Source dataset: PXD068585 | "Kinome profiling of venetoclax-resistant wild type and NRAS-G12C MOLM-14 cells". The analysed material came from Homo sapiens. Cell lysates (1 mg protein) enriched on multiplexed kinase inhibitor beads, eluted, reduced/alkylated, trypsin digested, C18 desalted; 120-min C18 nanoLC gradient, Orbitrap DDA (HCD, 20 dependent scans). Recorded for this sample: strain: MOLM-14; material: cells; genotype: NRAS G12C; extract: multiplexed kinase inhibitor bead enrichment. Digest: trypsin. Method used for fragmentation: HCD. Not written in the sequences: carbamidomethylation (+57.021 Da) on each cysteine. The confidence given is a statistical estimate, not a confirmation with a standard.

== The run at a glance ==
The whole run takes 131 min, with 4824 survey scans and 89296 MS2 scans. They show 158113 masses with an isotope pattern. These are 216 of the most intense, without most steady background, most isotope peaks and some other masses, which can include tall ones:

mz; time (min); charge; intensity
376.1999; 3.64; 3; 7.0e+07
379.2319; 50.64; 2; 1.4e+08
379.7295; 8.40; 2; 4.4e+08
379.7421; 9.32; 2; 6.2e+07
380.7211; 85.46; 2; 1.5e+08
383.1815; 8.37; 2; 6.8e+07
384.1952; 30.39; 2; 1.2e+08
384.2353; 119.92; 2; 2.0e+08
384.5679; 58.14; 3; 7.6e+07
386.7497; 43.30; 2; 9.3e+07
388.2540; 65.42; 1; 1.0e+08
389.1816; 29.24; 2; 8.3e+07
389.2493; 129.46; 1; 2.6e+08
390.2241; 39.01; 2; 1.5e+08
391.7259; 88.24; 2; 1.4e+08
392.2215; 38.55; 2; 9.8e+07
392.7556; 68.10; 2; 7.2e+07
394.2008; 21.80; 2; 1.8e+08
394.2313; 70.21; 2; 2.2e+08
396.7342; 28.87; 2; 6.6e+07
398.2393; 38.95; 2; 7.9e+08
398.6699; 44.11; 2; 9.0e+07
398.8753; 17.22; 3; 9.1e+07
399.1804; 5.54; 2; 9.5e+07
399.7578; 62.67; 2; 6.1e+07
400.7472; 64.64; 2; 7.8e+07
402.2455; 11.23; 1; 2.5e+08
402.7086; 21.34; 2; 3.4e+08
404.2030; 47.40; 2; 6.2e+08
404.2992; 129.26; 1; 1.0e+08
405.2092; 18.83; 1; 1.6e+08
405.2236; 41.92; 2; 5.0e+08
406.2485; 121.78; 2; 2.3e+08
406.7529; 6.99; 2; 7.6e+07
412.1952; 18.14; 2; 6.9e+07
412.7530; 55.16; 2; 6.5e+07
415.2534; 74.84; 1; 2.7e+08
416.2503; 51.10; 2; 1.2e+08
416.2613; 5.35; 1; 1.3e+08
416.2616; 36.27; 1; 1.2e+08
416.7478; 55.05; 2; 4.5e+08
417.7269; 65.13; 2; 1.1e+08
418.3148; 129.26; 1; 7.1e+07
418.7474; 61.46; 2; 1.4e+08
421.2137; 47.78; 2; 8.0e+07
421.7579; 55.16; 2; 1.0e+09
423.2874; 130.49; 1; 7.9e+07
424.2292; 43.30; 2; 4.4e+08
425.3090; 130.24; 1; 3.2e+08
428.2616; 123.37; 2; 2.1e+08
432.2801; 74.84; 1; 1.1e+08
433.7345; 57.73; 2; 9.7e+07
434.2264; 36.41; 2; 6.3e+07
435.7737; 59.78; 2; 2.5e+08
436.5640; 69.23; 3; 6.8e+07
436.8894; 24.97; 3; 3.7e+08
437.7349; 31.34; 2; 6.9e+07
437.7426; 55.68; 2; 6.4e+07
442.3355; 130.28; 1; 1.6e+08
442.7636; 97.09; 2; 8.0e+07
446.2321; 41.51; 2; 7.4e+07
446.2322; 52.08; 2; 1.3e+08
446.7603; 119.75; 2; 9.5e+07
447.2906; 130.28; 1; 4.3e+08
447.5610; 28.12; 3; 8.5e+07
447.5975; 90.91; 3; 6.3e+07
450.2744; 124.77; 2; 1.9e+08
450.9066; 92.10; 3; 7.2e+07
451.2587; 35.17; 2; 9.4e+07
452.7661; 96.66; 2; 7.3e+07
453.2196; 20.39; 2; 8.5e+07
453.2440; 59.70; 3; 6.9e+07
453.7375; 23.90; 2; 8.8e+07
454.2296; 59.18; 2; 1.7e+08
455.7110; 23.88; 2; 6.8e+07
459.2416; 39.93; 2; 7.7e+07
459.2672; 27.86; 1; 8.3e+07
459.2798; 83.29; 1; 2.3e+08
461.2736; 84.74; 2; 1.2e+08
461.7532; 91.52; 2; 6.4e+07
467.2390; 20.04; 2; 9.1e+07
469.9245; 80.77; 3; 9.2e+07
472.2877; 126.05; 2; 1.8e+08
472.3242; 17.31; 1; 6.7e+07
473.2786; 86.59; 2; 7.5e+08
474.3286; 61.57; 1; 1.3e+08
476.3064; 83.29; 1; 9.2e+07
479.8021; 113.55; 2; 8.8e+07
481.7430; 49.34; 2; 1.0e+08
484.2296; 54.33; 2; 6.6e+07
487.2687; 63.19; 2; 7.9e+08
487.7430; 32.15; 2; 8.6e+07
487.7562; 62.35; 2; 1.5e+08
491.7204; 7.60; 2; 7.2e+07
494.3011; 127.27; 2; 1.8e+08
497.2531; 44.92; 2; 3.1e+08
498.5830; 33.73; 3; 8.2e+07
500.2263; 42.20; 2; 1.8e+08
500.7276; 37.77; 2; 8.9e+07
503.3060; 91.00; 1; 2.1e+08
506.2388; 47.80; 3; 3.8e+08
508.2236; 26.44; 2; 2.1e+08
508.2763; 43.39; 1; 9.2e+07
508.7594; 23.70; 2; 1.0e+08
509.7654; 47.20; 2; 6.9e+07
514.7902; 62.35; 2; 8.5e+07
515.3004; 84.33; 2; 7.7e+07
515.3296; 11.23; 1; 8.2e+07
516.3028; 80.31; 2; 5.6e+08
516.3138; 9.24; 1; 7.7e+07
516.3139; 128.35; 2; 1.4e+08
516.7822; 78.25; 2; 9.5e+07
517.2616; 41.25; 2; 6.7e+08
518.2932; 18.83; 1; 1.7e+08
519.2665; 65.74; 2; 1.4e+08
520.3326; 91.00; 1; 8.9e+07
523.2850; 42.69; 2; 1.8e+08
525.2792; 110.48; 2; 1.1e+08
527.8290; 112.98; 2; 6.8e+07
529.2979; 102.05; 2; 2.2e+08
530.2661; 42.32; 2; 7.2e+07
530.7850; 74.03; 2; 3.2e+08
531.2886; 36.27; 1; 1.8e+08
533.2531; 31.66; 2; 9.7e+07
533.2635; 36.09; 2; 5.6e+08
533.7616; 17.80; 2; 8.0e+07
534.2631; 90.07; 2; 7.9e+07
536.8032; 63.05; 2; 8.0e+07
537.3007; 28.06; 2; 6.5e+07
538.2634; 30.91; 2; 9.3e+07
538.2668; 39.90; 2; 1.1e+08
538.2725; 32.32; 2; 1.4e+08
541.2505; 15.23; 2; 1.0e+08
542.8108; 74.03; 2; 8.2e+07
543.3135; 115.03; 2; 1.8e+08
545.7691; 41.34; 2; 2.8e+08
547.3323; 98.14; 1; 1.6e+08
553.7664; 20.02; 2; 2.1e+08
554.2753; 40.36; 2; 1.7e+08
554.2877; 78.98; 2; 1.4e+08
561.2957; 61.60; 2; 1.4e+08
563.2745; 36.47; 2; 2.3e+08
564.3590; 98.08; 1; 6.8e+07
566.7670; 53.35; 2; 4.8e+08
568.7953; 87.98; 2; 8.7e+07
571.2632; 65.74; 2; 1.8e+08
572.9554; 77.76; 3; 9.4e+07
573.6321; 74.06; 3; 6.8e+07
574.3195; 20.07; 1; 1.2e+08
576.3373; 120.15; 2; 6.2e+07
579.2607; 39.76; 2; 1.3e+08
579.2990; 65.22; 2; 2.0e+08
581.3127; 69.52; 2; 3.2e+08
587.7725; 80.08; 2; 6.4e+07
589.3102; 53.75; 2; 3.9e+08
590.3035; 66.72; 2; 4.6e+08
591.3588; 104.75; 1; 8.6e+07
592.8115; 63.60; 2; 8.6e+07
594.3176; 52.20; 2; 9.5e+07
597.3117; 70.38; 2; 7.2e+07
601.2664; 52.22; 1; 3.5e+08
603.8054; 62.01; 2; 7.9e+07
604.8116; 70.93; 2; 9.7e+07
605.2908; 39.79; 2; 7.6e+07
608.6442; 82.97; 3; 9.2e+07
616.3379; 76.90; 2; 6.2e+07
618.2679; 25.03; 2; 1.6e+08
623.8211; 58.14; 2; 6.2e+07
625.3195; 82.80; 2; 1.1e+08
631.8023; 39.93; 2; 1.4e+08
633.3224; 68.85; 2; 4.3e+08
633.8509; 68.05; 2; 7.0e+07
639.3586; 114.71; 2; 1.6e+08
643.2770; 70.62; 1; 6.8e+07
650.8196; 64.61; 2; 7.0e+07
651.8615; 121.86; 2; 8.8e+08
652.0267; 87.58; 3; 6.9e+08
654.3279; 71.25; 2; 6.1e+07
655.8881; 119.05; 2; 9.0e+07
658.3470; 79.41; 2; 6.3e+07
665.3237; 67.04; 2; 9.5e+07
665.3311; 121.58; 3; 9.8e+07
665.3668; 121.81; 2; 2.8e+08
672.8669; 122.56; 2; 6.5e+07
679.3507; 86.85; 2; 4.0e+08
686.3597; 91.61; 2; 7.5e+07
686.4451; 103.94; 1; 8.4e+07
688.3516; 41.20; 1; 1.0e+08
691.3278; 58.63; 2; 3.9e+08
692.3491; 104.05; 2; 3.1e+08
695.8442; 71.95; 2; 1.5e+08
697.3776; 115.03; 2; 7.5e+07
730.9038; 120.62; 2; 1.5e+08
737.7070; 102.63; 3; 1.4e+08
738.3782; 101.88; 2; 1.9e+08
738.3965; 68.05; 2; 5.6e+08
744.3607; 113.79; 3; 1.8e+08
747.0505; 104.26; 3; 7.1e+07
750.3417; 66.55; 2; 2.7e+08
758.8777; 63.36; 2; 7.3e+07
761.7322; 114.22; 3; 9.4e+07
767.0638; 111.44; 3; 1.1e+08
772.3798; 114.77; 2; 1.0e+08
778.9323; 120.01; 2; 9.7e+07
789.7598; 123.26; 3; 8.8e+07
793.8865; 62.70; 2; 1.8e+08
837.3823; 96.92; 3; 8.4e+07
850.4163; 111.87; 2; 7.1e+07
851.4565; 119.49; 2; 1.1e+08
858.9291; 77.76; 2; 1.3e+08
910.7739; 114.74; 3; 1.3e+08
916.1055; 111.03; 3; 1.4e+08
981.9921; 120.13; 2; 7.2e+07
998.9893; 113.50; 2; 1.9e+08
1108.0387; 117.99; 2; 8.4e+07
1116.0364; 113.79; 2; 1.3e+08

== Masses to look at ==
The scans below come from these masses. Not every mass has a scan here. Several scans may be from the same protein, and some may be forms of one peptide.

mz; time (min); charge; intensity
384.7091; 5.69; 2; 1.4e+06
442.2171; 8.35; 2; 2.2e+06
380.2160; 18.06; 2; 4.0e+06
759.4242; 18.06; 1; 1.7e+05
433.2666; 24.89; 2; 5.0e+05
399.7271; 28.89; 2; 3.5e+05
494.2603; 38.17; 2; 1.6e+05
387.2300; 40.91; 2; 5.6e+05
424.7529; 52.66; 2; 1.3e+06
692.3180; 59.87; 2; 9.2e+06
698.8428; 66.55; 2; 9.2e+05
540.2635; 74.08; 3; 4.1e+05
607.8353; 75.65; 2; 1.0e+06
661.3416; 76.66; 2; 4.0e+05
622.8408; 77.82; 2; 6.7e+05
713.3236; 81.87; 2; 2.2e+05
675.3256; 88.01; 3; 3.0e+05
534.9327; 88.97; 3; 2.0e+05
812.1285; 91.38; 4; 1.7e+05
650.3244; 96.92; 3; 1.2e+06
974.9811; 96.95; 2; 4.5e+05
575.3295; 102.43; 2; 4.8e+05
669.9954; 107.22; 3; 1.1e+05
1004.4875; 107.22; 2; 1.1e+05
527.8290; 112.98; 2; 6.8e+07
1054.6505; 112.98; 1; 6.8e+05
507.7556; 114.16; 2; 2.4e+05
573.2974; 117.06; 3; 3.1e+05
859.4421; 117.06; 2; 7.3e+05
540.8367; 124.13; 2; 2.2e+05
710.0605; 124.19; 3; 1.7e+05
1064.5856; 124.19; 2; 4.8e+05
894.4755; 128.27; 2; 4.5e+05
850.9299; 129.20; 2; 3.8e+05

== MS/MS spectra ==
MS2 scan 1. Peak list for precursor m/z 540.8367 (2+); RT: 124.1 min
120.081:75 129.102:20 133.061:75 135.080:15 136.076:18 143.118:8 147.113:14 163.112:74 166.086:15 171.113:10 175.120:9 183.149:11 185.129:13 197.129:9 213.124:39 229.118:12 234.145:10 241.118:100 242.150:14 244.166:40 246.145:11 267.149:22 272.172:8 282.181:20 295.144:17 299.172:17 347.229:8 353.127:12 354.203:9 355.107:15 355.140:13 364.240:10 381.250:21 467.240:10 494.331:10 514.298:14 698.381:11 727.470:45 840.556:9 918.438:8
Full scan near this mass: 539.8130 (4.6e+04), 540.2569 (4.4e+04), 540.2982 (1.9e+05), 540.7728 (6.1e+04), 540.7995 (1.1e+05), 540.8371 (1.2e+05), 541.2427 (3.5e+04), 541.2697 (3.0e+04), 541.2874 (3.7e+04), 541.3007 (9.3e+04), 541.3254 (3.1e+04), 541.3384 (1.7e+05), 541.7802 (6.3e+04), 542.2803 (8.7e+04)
First choice: (+26)-VDLPLAVLSK
P(correct): 0.80
Competing matches: none in contention
From: dCTP pyrophosphatase 1 (DCTPP1, Q9H773), if the peptide is right
Peak identities: 129.102 y(1)-H2O, 147.113 y(1), 213.124 a(2), 234.145 y(2), 241.118 b(2), 282.181 internal PLA, 347.229 y(3), 354.203 b(3), 364.240 y(7)++, 381.250 internal PLAV, 494.331 internal PLAVL, 727.470 y(7), 840.556 y(8)

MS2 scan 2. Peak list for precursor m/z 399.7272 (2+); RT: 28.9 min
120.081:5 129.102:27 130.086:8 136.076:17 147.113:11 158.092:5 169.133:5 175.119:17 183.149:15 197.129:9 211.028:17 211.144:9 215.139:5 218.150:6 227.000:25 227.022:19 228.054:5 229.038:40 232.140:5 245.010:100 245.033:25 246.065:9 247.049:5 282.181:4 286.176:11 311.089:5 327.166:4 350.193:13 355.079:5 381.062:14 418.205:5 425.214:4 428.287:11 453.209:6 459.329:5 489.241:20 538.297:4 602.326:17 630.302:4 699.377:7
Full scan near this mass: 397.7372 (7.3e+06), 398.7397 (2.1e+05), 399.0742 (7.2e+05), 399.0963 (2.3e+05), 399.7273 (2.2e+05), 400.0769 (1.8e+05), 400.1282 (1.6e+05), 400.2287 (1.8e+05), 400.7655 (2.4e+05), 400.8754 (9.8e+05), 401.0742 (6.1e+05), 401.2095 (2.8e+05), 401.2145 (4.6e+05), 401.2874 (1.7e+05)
First choice: VPLAGEGR
P(correct): 0.99
Competing matches: none in contention
From: Large ribosomal subunit protein bL9m (MRPL9, Q9BYD2)
Peak identities: 158.092 y(1)-NH3, 169.133 a(2), 175.119 y(1), 197.129 b(2), 232.140 y(2), 350.193 y(7)++, 418.205 y(4), 489.241 y(5), 602.326 y(6), 699.377 y(7)

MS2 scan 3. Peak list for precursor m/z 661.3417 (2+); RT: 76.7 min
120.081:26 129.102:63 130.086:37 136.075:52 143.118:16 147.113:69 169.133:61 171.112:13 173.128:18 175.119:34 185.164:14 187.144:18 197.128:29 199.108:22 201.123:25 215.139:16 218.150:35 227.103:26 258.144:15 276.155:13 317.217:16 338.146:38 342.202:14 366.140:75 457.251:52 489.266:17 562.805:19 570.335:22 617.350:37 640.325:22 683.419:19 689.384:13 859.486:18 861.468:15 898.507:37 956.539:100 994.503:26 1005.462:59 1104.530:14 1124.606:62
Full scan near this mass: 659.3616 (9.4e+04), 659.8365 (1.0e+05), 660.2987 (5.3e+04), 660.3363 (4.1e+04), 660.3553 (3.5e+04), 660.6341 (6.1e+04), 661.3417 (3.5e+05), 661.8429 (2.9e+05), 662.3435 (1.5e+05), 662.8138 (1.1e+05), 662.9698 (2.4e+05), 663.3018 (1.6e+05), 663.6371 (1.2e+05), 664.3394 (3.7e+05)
First choice: (ac)-GEHPGLSIGDVAK
P(correct): 0.85
Competing matches: none in contention
From: High mobility group protein B1 (HMGB1, P09429) (or a close relative)
Peak identities: 129.102 y(1)-H2O, 130.086 y(1)-NH3, 143.118 internal GL-CO, 147.113 y(1), 171.112 internal GL, 201.123 y(2)-NH3, 218.150 y(2), 258.144 internal GLS, 317.217 y(3), 338.146 a(3), 366.140 b(3), 489.266 y(5), 689.384 y(7), 859.486 y(9), 956.539 y(10), 1005.462 b(10), 1104.530 b(11)

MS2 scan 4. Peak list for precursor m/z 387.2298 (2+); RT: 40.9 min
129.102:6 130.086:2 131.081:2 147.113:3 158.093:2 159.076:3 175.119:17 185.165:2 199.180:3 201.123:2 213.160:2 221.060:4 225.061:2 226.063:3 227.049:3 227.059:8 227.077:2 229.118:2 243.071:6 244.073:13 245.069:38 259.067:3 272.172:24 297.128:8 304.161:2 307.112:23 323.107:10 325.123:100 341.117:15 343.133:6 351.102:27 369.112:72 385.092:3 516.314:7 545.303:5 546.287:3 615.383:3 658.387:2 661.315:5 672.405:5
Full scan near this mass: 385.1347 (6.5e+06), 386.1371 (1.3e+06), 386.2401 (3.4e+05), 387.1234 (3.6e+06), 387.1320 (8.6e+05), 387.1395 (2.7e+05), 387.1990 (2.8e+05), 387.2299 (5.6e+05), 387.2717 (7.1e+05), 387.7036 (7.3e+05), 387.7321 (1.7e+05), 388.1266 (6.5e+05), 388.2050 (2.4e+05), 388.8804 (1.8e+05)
First choice: GTVIVER
P(correct): 0.60
Competing matches: none in contention
From: Large ribosomal subunit protein bL9m (MRPL9, Q9BYD2), if the peptide is right
Peak identities: 131.081 a(2), 158.093 y(1)-NH3, 159.076 b(2), 175.119 y(1), 304.161 y(2), 516.314 y(4), 615.383 y(5)

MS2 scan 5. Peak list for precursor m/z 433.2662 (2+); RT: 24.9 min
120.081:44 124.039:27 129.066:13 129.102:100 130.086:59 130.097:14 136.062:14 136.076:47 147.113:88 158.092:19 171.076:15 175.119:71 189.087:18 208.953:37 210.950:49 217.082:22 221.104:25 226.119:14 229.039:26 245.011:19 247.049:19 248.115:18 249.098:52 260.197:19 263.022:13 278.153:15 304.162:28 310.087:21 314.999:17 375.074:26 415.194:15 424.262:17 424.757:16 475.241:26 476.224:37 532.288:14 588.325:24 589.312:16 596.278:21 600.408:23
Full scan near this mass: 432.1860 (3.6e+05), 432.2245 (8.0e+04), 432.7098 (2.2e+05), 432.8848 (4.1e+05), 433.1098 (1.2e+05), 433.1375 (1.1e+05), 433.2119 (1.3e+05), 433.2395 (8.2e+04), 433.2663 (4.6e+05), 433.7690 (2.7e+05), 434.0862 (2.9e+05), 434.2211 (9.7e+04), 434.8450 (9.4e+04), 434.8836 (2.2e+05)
First choice: QHVQILK
P(correct): 0.95
Competing matches: none in contention
From: Tripartite motif-containing protein 59 (TRIM59, Q8IWR1) (or a close relative)
Peak identities: 129.102 y(1)-H2O, 130.086 y(1)-NH3, 147.113 y(1), 248.115 b(2)-H2O, 249.098 b(2)-NH3, 260.197 y(2), 424.262 precursor-H2O++, 424.757 precursor-NH3++, 475.241 b(4)-H2O, 476.224 b(4)-NH3, 588.325 b(5)-H2O, 589.312 b(5)-NH3, 600.408 y(5)

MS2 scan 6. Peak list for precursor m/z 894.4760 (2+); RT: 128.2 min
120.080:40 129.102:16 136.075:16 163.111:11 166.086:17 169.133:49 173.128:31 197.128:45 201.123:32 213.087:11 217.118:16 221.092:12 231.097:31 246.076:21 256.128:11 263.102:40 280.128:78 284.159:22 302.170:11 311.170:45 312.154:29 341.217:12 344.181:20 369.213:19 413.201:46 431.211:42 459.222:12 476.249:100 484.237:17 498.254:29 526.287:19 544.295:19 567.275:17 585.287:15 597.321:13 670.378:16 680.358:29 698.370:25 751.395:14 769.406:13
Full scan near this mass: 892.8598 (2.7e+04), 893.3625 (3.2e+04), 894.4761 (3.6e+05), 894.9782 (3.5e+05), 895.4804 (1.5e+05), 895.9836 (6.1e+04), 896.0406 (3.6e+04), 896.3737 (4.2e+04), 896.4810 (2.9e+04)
First choice: SITEIAPTGIESLPVNF
P(correct): 0.90
Competing matches: none in contention
From: Tripartite motif-containing protein 59 (TRIM59, Q8IWR1) (or a close relative)
Peak identities: 120.080 immonium F, 166.086 y(1), 169.133 internal PV-CO, 173.128 a(2), 197.128 internal PV, 201.123 b(2), 213.087 internal TE-H2O, 231.097 internal TE, 256.128 internal PTG, 263.102 y(2)-NH3, 280.128 y(2), 284.159 b(3)-H2O, 302.170 b(3), 311.170 internal PVN, 344.181 internal ITE, 369.213 internal PTGI, 413.201 b(4)-H2O, 431.211 b(4), 459.222 y(4)-NH3, 476.249 y(4), 498.254 internal PTGIE, 526.287 b(5)-H2O, 544.295 b(5), 585.287 internal PTGIES, 597.321 b(6)-H2O

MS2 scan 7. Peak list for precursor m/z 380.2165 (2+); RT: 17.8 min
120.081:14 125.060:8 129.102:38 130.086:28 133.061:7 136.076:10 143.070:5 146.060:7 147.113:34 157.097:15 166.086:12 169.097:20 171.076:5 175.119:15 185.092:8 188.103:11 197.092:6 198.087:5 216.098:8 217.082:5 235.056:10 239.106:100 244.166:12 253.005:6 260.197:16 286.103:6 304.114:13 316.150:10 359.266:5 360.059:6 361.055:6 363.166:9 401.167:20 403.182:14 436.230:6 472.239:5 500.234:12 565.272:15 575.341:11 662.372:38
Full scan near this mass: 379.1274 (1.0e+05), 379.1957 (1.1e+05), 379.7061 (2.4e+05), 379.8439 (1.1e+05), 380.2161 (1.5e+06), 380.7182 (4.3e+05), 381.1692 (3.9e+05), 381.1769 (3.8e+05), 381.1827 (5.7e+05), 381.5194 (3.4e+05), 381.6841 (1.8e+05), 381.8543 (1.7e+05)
First choice: PSSEVIK
P(correct): 0.85
Competing matches: none in contention
Peak identities: 129.102 y(1)-H2O, 130.086 y(1)-NH3, 147.113 y(1), 157.097 a(2), 185.092 b(2), 260.197 y(2), 286.103 internal SSE-H2O, 304.114 internal SSE, 316.150 internal SEV, 359.266 y(3), 401.167 b(4), 403.182 internal SSEV, 472.239 a(5), 500.234 b(5), 575.341 y(5), 662.372 y(6)

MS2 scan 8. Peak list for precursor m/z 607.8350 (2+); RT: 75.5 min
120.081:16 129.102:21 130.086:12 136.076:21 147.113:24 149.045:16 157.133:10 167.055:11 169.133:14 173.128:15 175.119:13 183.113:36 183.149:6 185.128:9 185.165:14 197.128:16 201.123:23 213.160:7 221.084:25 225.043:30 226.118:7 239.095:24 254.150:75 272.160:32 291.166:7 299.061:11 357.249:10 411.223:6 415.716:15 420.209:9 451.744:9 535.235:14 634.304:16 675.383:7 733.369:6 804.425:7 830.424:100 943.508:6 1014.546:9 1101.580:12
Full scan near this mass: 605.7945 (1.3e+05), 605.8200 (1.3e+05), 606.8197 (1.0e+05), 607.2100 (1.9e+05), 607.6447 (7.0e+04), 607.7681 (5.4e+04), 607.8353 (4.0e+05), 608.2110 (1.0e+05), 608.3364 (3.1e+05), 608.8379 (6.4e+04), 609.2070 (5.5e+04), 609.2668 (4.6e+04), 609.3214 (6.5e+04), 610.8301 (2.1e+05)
First choice: ISALPVVDESGK
P(correct): 0.99
Competing matches: none in contention
From: 5'-AMP-activated protein kinase subunit gamma-2 (PRKAG2, Q9UGJ0)
Peak identities: 129.102 y(1)-H2O, 130.086 y(1)-NH3, 147.113 y(1), 157.133 internal AL-CO, 169.133 internal PV-CO, 173.128 a(2), 183.113 b(2)-H2O, 185.128 internal AL, 197.128 internal PV, 201.123 b(2), 254.150 b(3)-H2O, 272.160 b(3), 291.166 y(3), 411.223 internal PVVD, 415.716 y(8)++, 420.209 y(4), 535.235 y(5), 634.304 y(6), 733.369 y(7), 830.424 y(8), 943.508 y(9), 1014.546 y(10), 1101.580 y(11)

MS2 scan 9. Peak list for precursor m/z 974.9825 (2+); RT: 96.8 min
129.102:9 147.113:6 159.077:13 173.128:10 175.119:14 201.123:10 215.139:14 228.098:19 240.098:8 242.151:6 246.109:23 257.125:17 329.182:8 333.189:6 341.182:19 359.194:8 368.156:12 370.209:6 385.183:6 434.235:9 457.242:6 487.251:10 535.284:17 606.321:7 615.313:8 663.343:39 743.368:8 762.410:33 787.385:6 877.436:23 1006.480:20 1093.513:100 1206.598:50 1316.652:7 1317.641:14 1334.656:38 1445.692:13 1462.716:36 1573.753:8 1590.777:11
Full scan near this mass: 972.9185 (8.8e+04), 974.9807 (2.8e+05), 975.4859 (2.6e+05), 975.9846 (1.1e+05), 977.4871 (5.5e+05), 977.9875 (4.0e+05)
First choice: SASLQQQISEDVGATTSAR
P(correct): 0.99
Competing matches: none in contention
From: Keratin, type I cytoskeletal 25 (KRT25, Q7Z3Z0) (or a close relative), a common contaminant
Peak identities: 159.077 b(2), 173.128 internal SL-CO, 175.119 y(1), 201.123 internal SL, 228.098 b(3)-H2O, 242.151 internal LQ, 246.109 b(3), 257.125 internal QQ, 329.182 internal SLQ, 333.189 y(3), 341.182 b(4)-H2O, 359.194 b(4), 370.209 internal LQQ, 385.183 internal QQQ, 434.235 y(4), 457.242 internal SLQQ, 487.251 b(5), 535.284 y(5), 606.321 y(6), 615.313 b(6), 663.343 y(7), 743.368 b(7), 762.410 y(8), 877.436 y(9), 1006.480 y(10), 1093.513 y(11), 1206.598 y(12), 1316.652 y(13)-H2O, 1317.641 y(13)-NH3, 1334.656 y(13), 1445.692 y(14)-NH3, 1462.716 y(14), 1573.753 y(15)-NH3, 1590.777 y(15)

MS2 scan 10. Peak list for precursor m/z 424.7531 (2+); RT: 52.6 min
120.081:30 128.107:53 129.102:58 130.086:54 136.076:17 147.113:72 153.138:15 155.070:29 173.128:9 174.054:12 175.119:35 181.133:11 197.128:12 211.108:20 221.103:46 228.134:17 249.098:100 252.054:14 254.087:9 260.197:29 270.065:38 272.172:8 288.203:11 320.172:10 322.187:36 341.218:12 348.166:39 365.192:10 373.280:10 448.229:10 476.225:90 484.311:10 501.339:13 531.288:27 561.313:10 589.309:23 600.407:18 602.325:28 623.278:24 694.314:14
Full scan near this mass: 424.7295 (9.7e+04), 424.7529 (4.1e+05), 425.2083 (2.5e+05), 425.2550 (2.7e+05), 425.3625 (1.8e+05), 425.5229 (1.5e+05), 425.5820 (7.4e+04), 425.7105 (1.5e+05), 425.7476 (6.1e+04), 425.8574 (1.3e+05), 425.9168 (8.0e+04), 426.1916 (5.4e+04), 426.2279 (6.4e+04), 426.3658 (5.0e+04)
Relative to scan 5, the neutral mass is about 17.03 Da lighter. The peaks in common include scan 5's y(1), y(2) and y(5).
First choice: (pyro)-QHVQILK
P(correct): 0.99
Competing matches: none in contention
From: Tripartite motif-containing protein 59 (TRIM59, Q8IWR1) (or a close relative)
Peak identities: 129.102 y(1)-H2O, 130.086 y(1)-NH3, 147.113 y(1), 221.103 a(2), 228.134 internal VQ, 249.098 b(2), 260.197 y(2), 320.172 a(3), 341.218 internal VQI, 348.166 b(3), 365.192 internal HVQ, 373.280 y(3), 448.229 a(4), 476.225 b(4), 484.311 y(4)-NH3, 501.339 y(4), 561.313 a(5), 589.309 b(5), 600.407 y(5)

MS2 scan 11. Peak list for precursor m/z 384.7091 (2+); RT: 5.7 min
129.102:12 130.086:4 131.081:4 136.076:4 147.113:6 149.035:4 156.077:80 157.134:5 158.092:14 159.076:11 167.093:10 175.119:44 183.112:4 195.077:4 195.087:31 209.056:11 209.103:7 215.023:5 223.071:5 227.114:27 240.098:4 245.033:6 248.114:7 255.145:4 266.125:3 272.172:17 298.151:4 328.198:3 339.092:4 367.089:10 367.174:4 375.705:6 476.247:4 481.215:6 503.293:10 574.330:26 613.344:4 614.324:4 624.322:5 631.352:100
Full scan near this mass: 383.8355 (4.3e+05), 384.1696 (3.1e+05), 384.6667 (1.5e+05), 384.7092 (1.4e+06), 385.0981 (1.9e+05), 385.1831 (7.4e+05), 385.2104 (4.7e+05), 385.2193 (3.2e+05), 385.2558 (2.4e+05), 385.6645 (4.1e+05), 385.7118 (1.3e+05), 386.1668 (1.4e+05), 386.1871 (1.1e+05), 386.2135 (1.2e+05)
First choice: HGAGTGLR
P(correct): 0.99
Competing matches: none in contention
From: TATA-binding protein-associated factor 172 (BTAF1, O14981)
Peak identities: 131.081 internal GT-CO, 158.092 y(1)-NH3, 159.076 internal GT, 167.093 a(2), 175.119 y(1), 195.087 b(2), 248.114 b(3)-H2O, 266.125 b(3), 328.198 y(3)-NH3, 375.705 precursor-H2O++, 481.215 b(6), 503.293 y(5), 574.330 y(6), 613.344 y(7)-H2O, 614.324 y(7)-NH3, 631.352 y(7)

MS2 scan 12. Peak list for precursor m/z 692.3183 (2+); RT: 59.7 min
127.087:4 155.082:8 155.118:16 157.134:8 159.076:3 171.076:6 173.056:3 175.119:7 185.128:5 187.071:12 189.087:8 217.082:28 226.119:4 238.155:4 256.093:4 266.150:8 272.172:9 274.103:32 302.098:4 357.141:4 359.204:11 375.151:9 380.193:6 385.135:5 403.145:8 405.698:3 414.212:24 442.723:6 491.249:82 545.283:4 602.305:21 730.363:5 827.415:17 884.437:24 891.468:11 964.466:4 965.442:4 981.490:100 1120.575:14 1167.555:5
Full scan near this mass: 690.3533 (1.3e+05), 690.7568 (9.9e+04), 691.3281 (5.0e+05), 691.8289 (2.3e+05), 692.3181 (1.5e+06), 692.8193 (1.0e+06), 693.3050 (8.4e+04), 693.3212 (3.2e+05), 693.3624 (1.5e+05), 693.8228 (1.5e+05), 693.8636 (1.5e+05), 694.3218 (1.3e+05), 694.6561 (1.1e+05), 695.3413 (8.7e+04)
First choice: TDGEPGPQGWSPR
P(correct): 0.99
Competing matches: none in contention
From: dCTP pyrophosphatase 1 (DCTPP1, Q9H773)
Peak identities: 127.087 internal PG-CO, 155.082 internal PG, 159.076 internal GE-CO, 173.056 internal DG, 175.119 y(1), 187.071 internal GE, 189.087 a(2), 217.082 b(2), 226.119 internal PQ, 256.093 b(3)-H2O, 272.172 y(2), 274.103 b(3), 302.098 internal DGE, 359.204 y(3), 375.151 a(4), 380.193 internal PGPQ, 385.135 b(4)-H2O, 403.145 b(4), 405.698 y(7)-NH3++, 414.212 y(7)++, 442.723 y(8)++, 491.249 y(9)++, 545.283 y(4), 602.305 y(5), 730.363 y(6), 827.415 y(7), 884.437 y(8), 964.466 y(9)-NH3, 981.490 y(9), 1167.555 y(11)

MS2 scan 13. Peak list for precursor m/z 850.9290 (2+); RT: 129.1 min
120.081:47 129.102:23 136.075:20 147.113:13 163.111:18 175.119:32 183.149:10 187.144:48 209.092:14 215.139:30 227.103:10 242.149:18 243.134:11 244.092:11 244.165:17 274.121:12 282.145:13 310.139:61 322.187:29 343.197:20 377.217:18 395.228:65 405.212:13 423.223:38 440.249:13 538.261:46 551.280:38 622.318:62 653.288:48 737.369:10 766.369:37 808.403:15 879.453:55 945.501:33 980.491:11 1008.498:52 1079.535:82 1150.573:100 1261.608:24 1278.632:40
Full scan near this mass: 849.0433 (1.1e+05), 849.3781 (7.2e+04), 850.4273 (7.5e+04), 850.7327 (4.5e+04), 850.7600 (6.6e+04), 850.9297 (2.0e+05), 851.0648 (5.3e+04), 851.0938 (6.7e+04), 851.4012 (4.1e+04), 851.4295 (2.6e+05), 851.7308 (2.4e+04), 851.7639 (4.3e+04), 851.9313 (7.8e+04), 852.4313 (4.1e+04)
First choice: (pyro)-QPTLQAAELIDSEFR
P(correct): 0.99
Competing matches: none in contention
From: TATA-binding protein-associated factor 172 (BTAF1, O14981)
Peak identities: 120.081 immonium F, 175.119 y(1), 187.144 internal TL-CO, 209.092 b(2), 215.139 internal TL, 242.149 internal LQ, 243.134 internal EL, 282.145 a(3), 310.139 b(3), 322.187 y(2), 343.197 internal TLQ, 395.228 a(4), 405.212 b(4)-H2O, 423.223 b(4), 440.249 internal PTLQ, 538.261 y(4), 551.280 b(5), 622.318 b(6), 653.288 y(5), 766.369 y(6), 879.453 y(7), 1008.498 y(8), 1079.535 y(9), 1150.573 y(10), 1261.608 y(11)-NH3, 1278.632 y(11)

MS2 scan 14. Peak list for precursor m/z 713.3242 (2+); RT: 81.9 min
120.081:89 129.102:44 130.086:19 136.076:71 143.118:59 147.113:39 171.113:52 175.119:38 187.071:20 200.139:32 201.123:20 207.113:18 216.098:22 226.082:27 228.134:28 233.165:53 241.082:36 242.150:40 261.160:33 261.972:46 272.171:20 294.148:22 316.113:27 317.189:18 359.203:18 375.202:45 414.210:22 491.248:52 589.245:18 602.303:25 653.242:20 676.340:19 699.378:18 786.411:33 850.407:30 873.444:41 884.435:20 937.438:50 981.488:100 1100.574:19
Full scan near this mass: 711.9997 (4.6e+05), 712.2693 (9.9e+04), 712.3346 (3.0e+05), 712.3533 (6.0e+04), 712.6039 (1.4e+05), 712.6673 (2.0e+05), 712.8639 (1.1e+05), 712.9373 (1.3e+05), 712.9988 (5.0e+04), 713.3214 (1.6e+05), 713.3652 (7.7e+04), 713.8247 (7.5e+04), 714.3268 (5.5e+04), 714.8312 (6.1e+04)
Compared with scan 12, the neutral mass is about 42.01 Da heavier. The peaks in common include scan 12's y(1), y(2), y(3), y(5), y(7)++, y(8), y(9) and y(9)++. Moved by the same mass: that scan's b(3) to 316.113.
First choice: (ac)-TDGEPGPQGWSPR
P(correct): 0.90
Competing matches: none in contention
From: dCTP pyrophosphatase 1 (DCTPP1, Q9H773)
Peak identities: 175.119 y(1), 241.082 b(2)-H2O, 272.171 y(2), 316.113 b(3), 359.203 y(3), 414.210 y(7)++, 491.248 y(9)++, 602.303 y(5), 884.435 y(8), 981.488 y(9)

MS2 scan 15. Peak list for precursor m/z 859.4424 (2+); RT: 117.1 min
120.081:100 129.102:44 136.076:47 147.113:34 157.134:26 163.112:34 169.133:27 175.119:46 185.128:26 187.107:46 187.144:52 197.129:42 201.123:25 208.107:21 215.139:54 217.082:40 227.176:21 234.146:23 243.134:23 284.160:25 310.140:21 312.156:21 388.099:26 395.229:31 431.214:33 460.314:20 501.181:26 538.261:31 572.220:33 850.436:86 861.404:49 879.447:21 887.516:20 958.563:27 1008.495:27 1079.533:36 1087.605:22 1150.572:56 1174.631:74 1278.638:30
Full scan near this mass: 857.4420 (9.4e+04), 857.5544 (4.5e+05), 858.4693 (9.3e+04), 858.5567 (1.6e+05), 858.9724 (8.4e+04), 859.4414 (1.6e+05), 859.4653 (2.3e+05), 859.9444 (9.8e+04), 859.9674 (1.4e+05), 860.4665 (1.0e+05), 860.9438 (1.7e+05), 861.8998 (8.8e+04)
Against scan 13, the neutral mass is about 17.03 Da heavier. Shared peaks include that scan's y(1), y(4), y(7), y(8), y(9), y(10) and y(11).
First choice: QPTLQAAELIDSEFR
P(correct): 0.99
Competing matches: none in contention
From: TATA-binding protein-associated factor 172 (BTAF1, O14981)
Peak identities: 120.081 immonium F, 175.119 y(1), 208.107 b(2)-H2O, 310.140 b(3)-NH3, 538.261 y(4), 850.436 precursor-H2O++, 879.447 y(7), 1008.495 y(8), 1079.533 y(9), 1150.572 y(10), 1278.638 y(11)

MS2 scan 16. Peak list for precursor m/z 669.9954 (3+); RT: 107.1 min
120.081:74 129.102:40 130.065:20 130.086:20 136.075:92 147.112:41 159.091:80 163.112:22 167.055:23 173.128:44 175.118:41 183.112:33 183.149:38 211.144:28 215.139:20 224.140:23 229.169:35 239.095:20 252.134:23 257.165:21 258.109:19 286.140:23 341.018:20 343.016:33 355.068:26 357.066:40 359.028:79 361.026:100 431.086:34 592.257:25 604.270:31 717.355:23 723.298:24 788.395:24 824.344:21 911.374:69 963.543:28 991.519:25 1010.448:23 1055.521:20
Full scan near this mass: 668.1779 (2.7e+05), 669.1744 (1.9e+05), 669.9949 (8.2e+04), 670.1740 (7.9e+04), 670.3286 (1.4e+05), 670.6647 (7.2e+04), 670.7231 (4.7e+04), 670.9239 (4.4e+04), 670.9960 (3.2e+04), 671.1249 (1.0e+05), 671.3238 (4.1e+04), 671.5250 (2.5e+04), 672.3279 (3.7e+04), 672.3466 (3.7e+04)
First choice: FAQEQIAPLVSTMDENSK
P(correct): 0.99
Competing matches: none in contention
From: Short/branched chain specific acyl-CoA dehydrogenase, mitochondrial (ACADSB, P45954)
Peak identities: 120.081 immonium F, 129.102 y(1)-H2O, 130.086 y(1)-NH3, 147.112 y(1), 592.257 y(5), 604.270 b(5), 717.355 b(6), 723.298 y(6), 788.395 b(7), 824.344 y(7), 911.374 y(8), 1010.448 y(9)

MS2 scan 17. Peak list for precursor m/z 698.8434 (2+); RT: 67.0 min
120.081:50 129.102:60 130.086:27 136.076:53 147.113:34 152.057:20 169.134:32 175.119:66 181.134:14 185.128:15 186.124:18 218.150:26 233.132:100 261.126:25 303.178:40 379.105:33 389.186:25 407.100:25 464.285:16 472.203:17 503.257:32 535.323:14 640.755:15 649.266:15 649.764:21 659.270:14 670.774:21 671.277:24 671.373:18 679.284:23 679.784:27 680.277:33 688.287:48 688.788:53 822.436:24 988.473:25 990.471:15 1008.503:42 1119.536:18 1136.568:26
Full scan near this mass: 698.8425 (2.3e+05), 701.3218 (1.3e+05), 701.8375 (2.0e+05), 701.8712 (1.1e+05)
First choice: M(ox)LQGESAEAFVAK
P(correct): 0.99
Competing matches: none in contention
From: U3 small nucleolar RNA-associated protein 6 homolog (UTP6, Q9NYH9)
Peak identities: 120.081 immonium F, 129.102 y(1)-H2O, 130.086 y(1)-NH3, 147.113 y(1), 218.150 y(2), 233.132 a(2), 261.126 b(2), 389.186 b(3), 464.285 y(4), 535.323 y(5), 822.436 y(8), 1008.503 y(10), 1119.536 y(11)-NH3, 1136.568 y(11)

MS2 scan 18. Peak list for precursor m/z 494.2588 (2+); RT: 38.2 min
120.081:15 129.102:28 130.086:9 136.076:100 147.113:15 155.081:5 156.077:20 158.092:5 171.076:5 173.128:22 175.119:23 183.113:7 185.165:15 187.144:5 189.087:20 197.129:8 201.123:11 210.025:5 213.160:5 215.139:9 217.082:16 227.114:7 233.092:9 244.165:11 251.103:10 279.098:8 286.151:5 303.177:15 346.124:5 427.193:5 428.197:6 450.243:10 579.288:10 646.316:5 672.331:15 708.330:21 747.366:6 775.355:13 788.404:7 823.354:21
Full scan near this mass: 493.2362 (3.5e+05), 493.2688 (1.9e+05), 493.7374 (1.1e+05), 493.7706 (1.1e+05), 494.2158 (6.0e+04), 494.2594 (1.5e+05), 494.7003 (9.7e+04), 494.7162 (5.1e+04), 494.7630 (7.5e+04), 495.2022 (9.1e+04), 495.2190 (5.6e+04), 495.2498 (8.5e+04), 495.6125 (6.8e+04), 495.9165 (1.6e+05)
First choice: VLEEVDQR
P(correct): 0.95
Competing matches: none in contention
From: Keratin, type I cytoskeletal 25 (KRT25, Q7Z3Z0) (or a close relative), a common contaminant
Peak identities: 158.092 y(1)-NH3, 175.119 y(1), 185.165 a(2), 213.160 b(2), 286.151 y(2)-NH3, 303.177 y(2), 646.316 y(5), 775.355 y(6)

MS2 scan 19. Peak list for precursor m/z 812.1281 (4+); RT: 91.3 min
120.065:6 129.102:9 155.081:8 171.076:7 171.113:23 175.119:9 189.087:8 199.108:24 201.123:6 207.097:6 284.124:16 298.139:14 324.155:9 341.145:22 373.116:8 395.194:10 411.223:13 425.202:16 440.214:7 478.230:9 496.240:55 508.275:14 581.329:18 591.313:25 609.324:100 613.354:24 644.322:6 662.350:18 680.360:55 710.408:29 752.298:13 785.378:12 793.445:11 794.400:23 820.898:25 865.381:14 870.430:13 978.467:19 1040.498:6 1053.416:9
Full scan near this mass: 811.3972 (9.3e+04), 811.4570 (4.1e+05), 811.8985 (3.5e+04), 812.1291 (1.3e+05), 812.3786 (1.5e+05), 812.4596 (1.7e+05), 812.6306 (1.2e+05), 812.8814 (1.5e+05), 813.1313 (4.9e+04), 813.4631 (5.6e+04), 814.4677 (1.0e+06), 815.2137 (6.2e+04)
First choice: KYTELPHGAISEDQAVGPADIPCDSTGQTST
P(correct): 0.60
Competing matches: none in contention
From: dCTP pyrophosphatase 1 (DCTPP1, Q9H773), if the peptide is right
Peak identities: 120.065 y(1), 189.087 y(2)-H2O, 207.097 y(2), 785.378 b(14)++, 820.898 b(15)++, 870.430 b(16)++, 1040.498 b(20)++, 1053.416 y(10)

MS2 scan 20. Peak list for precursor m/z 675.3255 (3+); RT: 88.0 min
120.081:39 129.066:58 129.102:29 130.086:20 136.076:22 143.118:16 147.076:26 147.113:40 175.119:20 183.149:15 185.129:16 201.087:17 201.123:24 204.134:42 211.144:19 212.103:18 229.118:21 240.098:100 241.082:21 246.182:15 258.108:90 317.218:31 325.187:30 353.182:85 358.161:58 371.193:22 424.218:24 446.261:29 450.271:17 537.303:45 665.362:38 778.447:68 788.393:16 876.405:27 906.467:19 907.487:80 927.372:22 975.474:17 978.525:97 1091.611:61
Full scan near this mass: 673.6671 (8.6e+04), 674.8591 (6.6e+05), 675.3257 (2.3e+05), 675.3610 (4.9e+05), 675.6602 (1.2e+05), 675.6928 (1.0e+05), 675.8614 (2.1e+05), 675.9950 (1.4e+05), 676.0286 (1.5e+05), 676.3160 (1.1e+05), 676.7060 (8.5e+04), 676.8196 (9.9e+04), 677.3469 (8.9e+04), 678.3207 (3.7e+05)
Compared with scan 16, this peptide measures about 15.99 Da heavier. Shared peaks include that scan's b(7) and y(1). Moved by the same mass: scan 16's y(8) to 927.372.
First choice: FAQEQIAPLVSTM(ox)DENSK
P(correct): 0.60
Competing matches: none in contention
From: Short/branched chain specific acyl-CoA dehydrogenase, mitochondrial (ACADSB, P45954), if the peptide is right
Peak identities: 120.081 immonium F, 129.102 y(1)-H2O, 130.086 y(1)-NH3, 147.113 y(1), 788.393 b(7), 927.372 y(8)

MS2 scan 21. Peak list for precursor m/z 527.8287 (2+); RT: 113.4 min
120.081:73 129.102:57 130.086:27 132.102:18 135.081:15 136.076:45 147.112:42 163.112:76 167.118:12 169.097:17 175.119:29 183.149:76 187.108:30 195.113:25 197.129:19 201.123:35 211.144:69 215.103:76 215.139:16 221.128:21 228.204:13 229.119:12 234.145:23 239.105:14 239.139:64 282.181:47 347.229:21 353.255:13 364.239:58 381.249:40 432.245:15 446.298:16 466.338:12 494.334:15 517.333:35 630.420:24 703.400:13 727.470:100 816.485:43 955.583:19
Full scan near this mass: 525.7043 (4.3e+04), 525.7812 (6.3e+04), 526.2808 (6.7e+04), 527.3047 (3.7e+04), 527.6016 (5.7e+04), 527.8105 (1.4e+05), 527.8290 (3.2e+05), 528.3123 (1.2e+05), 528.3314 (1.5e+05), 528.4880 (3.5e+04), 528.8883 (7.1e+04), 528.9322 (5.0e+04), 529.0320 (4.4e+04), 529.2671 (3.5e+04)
First choice: VDLPLAVLSK
P(correct): 0.99
Competing matches: none in contention
From: dCTP pyrophosphatase 1 (DCTPP1, Q9H773)
Peak identities: 129.102 y(1)-H2O, 130.086 y(1)-NH3, 147.112 y(1), 187.108 a(2), 215.103 b(2), 234.145 y(2), 282.181 internal PLA, 347.229 y(3), 364.239 y(7)++, 381.249 internal PLAV, 446.298 y(4), 494.334 internal PLAVL, 517.333 y(5), 630.420 y(6), 727.470 y(7), 955.583 y(9)

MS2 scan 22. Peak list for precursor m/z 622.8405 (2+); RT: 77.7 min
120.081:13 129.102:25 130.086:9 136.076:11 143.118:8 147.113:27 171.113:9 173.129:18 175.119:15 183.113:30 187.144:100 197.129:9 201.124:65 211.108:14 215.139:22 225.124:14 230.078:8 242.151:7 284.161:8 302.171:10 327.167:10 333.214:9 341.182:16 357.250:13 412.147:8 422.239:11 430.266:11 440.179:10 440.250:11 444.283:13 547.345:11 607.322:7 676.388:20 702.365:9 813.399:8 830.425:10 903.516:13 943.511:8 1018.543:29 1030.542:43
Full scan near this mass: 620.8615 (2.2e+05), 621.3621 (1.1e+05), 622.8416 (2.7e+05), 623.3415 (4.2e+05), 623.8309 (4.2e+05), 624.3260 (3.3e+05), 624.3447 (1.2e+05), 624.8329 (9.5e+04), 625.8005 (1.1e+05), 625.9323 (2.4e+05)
First choice: TISLQEESPLK
P(correct): 0.99
Competing matches: none in contention
From: Tripartite motif-containing protein 59 (TRIM59, Q8IWR1) (or a close relative)
Peak identities: 129.102 y(1)-H2O, 130.086 y(1)-NH3, 147.113 y(1), 173.129 internal IS-CO, 183.113 internal IS-H2O, 187.144 a(2), 197.129 b(2)-H2O, 201.124 internal IS, 215.139 b(2), 242.151 internal LQ, 284.161 b(3)-H2O, 302.171 b(3), 357.250 y(3), 444.283 y(4), 702.365 y(6), 813.399 y(7)-NH3, 830.425 y(7), 943.511 y(8), 1030.542 y(9)

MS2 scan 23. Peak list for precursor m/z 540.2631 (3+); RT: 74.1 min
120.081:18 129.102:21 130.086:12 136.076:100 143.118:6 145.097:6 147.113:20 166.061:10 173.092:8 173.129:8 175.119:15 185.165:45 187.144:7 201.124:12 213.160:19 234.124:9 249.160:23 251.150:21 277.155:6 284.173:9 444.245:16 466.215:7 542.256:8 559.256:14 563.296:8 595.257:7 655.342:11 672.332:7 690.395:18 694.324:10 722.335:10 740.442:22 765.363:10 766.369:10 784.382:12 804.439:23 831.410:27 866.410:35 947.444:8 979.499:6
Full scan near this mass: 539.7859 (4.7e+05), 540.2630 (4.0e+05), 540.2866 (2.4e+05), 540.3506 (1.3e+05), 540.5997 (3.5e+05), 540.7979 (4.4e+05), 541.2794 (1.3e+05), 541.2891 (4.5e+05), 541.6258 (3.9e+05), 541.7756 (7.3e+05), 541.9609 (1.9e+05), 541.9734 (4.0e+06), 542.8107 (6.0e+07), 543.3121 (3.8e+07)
First choice: SPM(ox)VQIYELEEHK
P(correct): 0.99
Competing matches: none in contention
From: 5'-AMP-activated protein kinase subunit gamma-2 (PRKAG2, Q9UGJ0)
Peak identities: 129.102 y(1)-H2O, 130.086 y(1)-NH3, 136.076 immonium Y, 147.113 y(1), 284.173 y(2), 542.256 y(4), 559.256 b(5), 655.342 y(5), 672.332 b(6), 766.369 y(12)++, 784.382 y(6), 947.444 y(7)
Another precursor seems to contribute: VLTAVEMGMK, charge 2, m/z 539.79; its peaks: 213.160 b(2), 466.215 y(4), 595.257 y(5), 694.324 y(6), 765.363 y(7), 866.410 y(8), 979.499 y(9)

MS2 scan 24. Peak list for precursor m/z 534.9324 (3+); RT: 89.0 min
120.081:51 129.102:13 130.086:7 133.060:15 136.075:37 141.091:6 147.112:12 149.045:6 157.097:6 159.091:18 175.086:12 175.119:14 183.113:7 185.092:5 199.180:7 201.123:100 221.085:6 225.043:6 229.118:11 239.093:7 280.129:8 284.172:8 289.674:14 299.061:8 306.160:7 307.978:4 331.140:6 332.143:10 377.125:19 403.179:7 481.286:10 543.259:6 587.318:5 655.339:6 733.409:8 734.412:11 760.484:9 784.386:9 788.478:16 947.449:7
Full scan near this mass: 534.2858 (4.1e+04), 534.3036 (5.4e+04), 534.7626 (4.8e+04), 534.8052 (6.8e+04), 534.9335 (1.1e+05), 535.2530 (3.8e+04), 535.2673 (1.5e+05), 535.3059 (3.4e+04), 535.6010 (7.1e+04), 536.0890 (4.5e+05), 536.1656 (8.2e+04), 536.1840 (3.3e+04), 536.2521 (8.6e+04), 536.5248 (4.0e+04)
Relative to scan 23, the neutral mass is about 15.99 Da lighter. Shared peaks include scan 23's y(1), y(2), y(5), y(6) and y(7). Shifted by that mass: scan 23's b(5) to 543.259.
First choice: SPMVQIYELEEHK
P(correct): 0.99
Competing matches: none in contention
From: 5'-AMP-activated protein kinase subunit gamma-2 (PRKAG2, Q9UGJ0)
Peak identities: 129.102 y(1)-H2O, 130.086 y(1)-NH3, 136.075 immonium Y, 147.112 y(1), 157.097 a(2), 185.092 b(2), 284.172 y(2), 543.259 b(5), 655.339 y(5), 784.386 y(6), 947.449 y(7)

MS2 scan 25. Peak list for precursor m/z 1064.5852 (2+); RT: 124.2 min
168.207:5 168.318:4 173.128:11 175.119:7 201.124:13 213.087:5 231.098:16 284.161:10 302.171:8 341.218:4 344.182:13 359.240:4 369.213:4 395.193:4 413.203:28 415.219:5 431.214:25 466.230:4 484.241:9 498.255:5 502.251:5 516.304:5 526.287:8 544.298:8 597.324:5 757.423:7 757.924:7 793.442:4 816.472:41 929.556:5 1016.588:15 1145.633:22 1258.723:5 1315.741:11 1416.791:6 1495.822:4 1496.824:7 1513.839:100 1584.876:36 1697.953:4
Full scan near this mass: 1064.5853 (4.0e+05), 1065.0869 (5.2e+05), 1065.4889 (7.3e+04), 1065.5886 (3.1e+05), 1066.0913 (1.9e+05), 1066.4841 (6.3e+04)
Relative to scan 6, the neutral mass is about 340.22 Da heavier. Shared peaks include that scan's b(2), b(3), b(4) and b(5). Moved by the same mass: scan 6's y(4) to 816.472 (y(7) here).
First choice: SITEIAPTGIESLPVNFALR
P(correct): 0.99
Competing matches: none in contention
From: Tripartite motif-containing protein 59 (TRIM59, Q8IWR1) (or a close relative)
Peak identities: 173.128 a(2), 175.119 y(1), 201.124 b(2), 213.087 internal TE-H2O, 231.098 internal TE, 284.161 b(3)-H2O, 302.171 b(3), 344.182 internal ITE, 359.240 y(3), 369.213 internal PTGI, 413.203 b(4)-H2O, 415.219 internal TEIA, 431.214 b(4), 498.255 internal PTGIE, 516.304 a(5), 526.287 b(5)-H2O, 544.298 b(5), 597.324 b(6)-H2O, 757.423 y(14)++, 757.924 y(14)++ isotope, 816.472 y(7), 929.556 y(8), 1016.588 y(9), 1145.633 y(10), 1258.723 y(11), 1315.741 y(12), 1416.791 y(13), 1495.822 y(14)-H2O, 1496.824 y(14)-NH3, 1513.839 y(14), 1584.876 y(15), 1697.953 y(16)

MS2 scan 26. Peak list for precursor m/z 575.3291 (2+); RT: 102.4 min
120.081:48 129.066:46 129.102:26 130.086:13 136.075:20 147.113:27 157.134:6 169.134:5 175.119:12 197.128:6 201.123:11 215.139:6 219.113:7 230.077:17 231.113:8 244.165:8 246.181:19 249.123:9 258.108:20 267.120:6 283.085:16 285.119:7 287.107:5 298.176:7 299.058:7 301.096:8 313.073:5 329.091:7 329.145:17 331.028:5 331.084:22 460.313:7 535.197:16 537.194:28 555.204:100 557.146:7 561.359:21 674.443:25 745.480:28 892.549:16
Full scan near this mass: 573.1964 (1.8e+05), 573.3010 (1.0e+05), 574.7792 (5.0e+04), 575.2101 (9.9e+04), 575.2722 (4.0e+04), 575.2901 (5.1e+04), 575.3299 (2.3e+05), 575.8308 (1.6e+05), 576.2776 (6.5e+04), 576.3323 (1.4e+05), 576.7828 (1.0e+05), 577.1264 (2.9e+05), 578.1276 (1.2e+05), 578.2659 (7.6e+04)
First choice: GAEFALTTIVK
P(correct): 0.99
Competing matches: none in contention
From: TATA-binding protein-associated factor 172 (BTAF1, O14981)
Peak identities: 120.081 immonium F, 129.066 b(2), 129.102 y(1)-H2O, 130.086 y(1)-NH3, 147.113 y(1), 246.181 y(2), 258.108 b(3), 460.313 y(4), 561.359 y(5), 674.443 y(6), 745.480 y(7), 892.549 y(8)

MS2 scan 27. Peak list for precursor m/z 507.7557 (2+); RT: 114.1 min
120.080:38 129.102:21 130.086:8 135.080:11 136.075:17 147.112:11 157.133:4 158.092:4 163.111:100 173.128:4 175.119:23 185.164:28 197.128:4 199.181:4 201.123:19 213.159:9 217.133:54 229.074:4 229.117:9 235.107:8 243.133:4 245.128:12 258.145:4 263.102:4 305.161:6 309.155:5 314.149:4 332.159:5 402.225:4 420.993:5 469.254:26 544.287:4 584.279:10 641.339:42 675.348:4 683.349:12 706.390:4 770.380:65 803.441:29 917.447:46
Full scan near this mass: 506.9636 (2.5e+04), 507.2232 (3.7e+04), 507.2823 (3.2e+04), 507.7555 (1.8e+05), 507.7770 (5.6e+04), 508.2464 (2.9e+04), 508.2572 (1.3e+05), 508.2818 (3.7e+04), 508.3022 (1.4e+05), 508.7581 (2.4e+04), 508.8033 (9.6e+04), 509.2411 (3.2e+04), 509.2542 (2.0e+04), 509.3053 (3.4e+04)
First choice: PFSVDFFR
P(correct): 0.99
Competing matches: none in contention
From: U3 small nucleolar RNA-associated protein 6 homolog (UTP6, Q9NYH9)
Peak identities: 120.080 immonium F, 158.092 y(1)-NH3, 175.119 y(1), 217.133 a(2), 235.107 internal FS, 245.128 b(2), 263.102 internal DF, 305.161 y(2)-NH3, 314.149 b(3)-H2O, 332.159 b(3), 469.254 y(3), 584.279 y(4), 683.349 y(5), 770.380 y(6), 917.447 y(7)

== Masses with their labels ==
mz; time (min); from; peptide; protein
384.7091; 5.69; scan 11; HGAGTGLR; BTAF1
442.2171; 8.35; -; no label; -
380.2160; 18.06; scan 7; PSSEVIK; -
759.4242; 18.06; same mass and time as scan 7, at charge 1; PSSEVIK; -
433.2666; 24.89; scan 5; QHVQILK; TRIM59 (or a close relative)
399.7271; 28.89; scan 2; VPLAGEGR; MRPL9
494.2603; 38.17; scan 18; VLEEVDQR; KRT25 (or a close relative), a contaminant
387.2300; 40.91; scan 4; GTVIVER (uncertain); MRPL9, if the peptide is right
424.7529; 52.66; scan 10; (pyro)-QHVQILK; TRIM59 (or a close relative)
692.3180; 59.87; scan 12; TDGEPGPQGWSPR; DCTPP1
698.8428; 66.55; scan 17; M(ox)LQGESAEAFVAK; UTP6
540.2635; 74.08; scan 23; SPM(ox)VQIYELEEHK; PRKAG2
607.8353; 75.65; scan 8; ISALPVVDESGK; PRKAG2
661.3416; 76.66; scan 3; (ac)-GEHPGLSIGDVAK; HMGB1 (or a close relative)
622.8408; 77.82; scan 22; TISLQEESPLK; TRIM59 (or a close relative)
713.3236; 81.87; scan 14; (ac)-TDGEPGPQGWSPR; DCTPP1
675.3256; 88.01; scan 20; FAQEQIAPLVSTM(ox)DENSK (uncertain); ACADSB, if the peptide is right
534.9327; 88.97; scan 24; SPMVQIYELEEHK; PRKAG2
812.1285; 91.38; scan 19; KYTELPHGAISEDQAVGPADIPCDSTGQTST (uncertain); DCTPP1, if the peptide is right
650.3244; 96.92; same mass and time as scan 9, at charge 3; SASLQQQISEDVGATTSAR; KRT25 (or a close relative), a contaminant
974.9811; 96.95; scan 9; SASLQQQISEDVGATTSAR; KRT25 (or a close relative), a contaminant
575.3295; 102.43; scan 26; GAEFALTTIVK; BTAF1
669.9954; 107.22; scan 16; FAQEQIAPLVSTMDENSK; ACADSB
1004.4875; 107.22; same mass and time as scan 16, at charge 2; FAQEQIAPLVSTMDENSK; ACADSB
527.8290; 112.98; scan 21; VDLPLAVLSK; DCTPP1
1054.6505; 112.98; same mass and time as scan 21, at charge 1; VDLPLAVLSK; DCTPP1
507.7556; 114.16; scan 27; PFSVDFFR; UTP6
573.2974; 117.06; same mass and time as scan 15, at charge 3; QPTLQAAELIDSEFR; BTAF1
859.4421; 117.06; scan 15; QPTLQAAELIDSEFR; BTAF1
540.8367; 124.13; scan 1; (+26)-VDLPLAVLSK (uncertain); DCTPP1, if the peptide is right
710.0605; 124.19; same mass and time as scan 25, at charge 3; SITEIAPTGIESLPVNFALR; TRIM59 (or a close relative)
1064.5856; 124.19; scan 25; SITEIAPTGIESLPVNFALR; TRIM59 (or a close relative)
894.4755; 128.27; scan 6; SITEIAPTGIESLPVNF; TRIM59 (or a close relative)
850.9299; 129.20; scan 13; (pyro)-QPTLQAAELIDSEFR; BTAF1

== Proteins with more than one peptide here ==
- Scans 5, 6, 10, 22 and 25: 4 peptides of Tripartite motif-containing protein 59 (TRIM59, Q8IWR1). These scans cover residues 61-80, 239-249 and 259-265 of its 403 residues. Each could also come from a close relative.
- Scans 8, 23 and 24: 2 peptides of 5'-AMP-activated protein kinase subunit gamma-2 (PRKAG2, Q9UGJ0). These scans cover residues 333-345 and 457-468 of its 569 residues.
- Scans 9 and 18: 2 peptides of Keratin, type I cytoskeletal 25 (KRT25, Q7Z3Z0), a common contaminant. These scans cover residues 278-296 and 425-432 of its 450 residues.
- Scans 11, 13, 15 and 26: 3 peptides of TATA-binding protein-associated factor 172 (BTAF1, O14981). These scans cover residues 187-201, 303-310 and 1026-1036 of its 1849 residues.
- Scans 12, 14 and 21: 2 peptides of dCTP pyrophosphatase 1 (DCTPP1, Q9H773). These scans cover residues 75-87 and 112-121 of its 170 residues. Scans 1 and 19 may belong here too.
- Scans 17 and 27: 2 peptides of U3 small nucleolar RNA-associated protein 6 homolog (UTP6, Q9NYH9). These scans cover residues 505-512 and 576-588 of its 597 residues.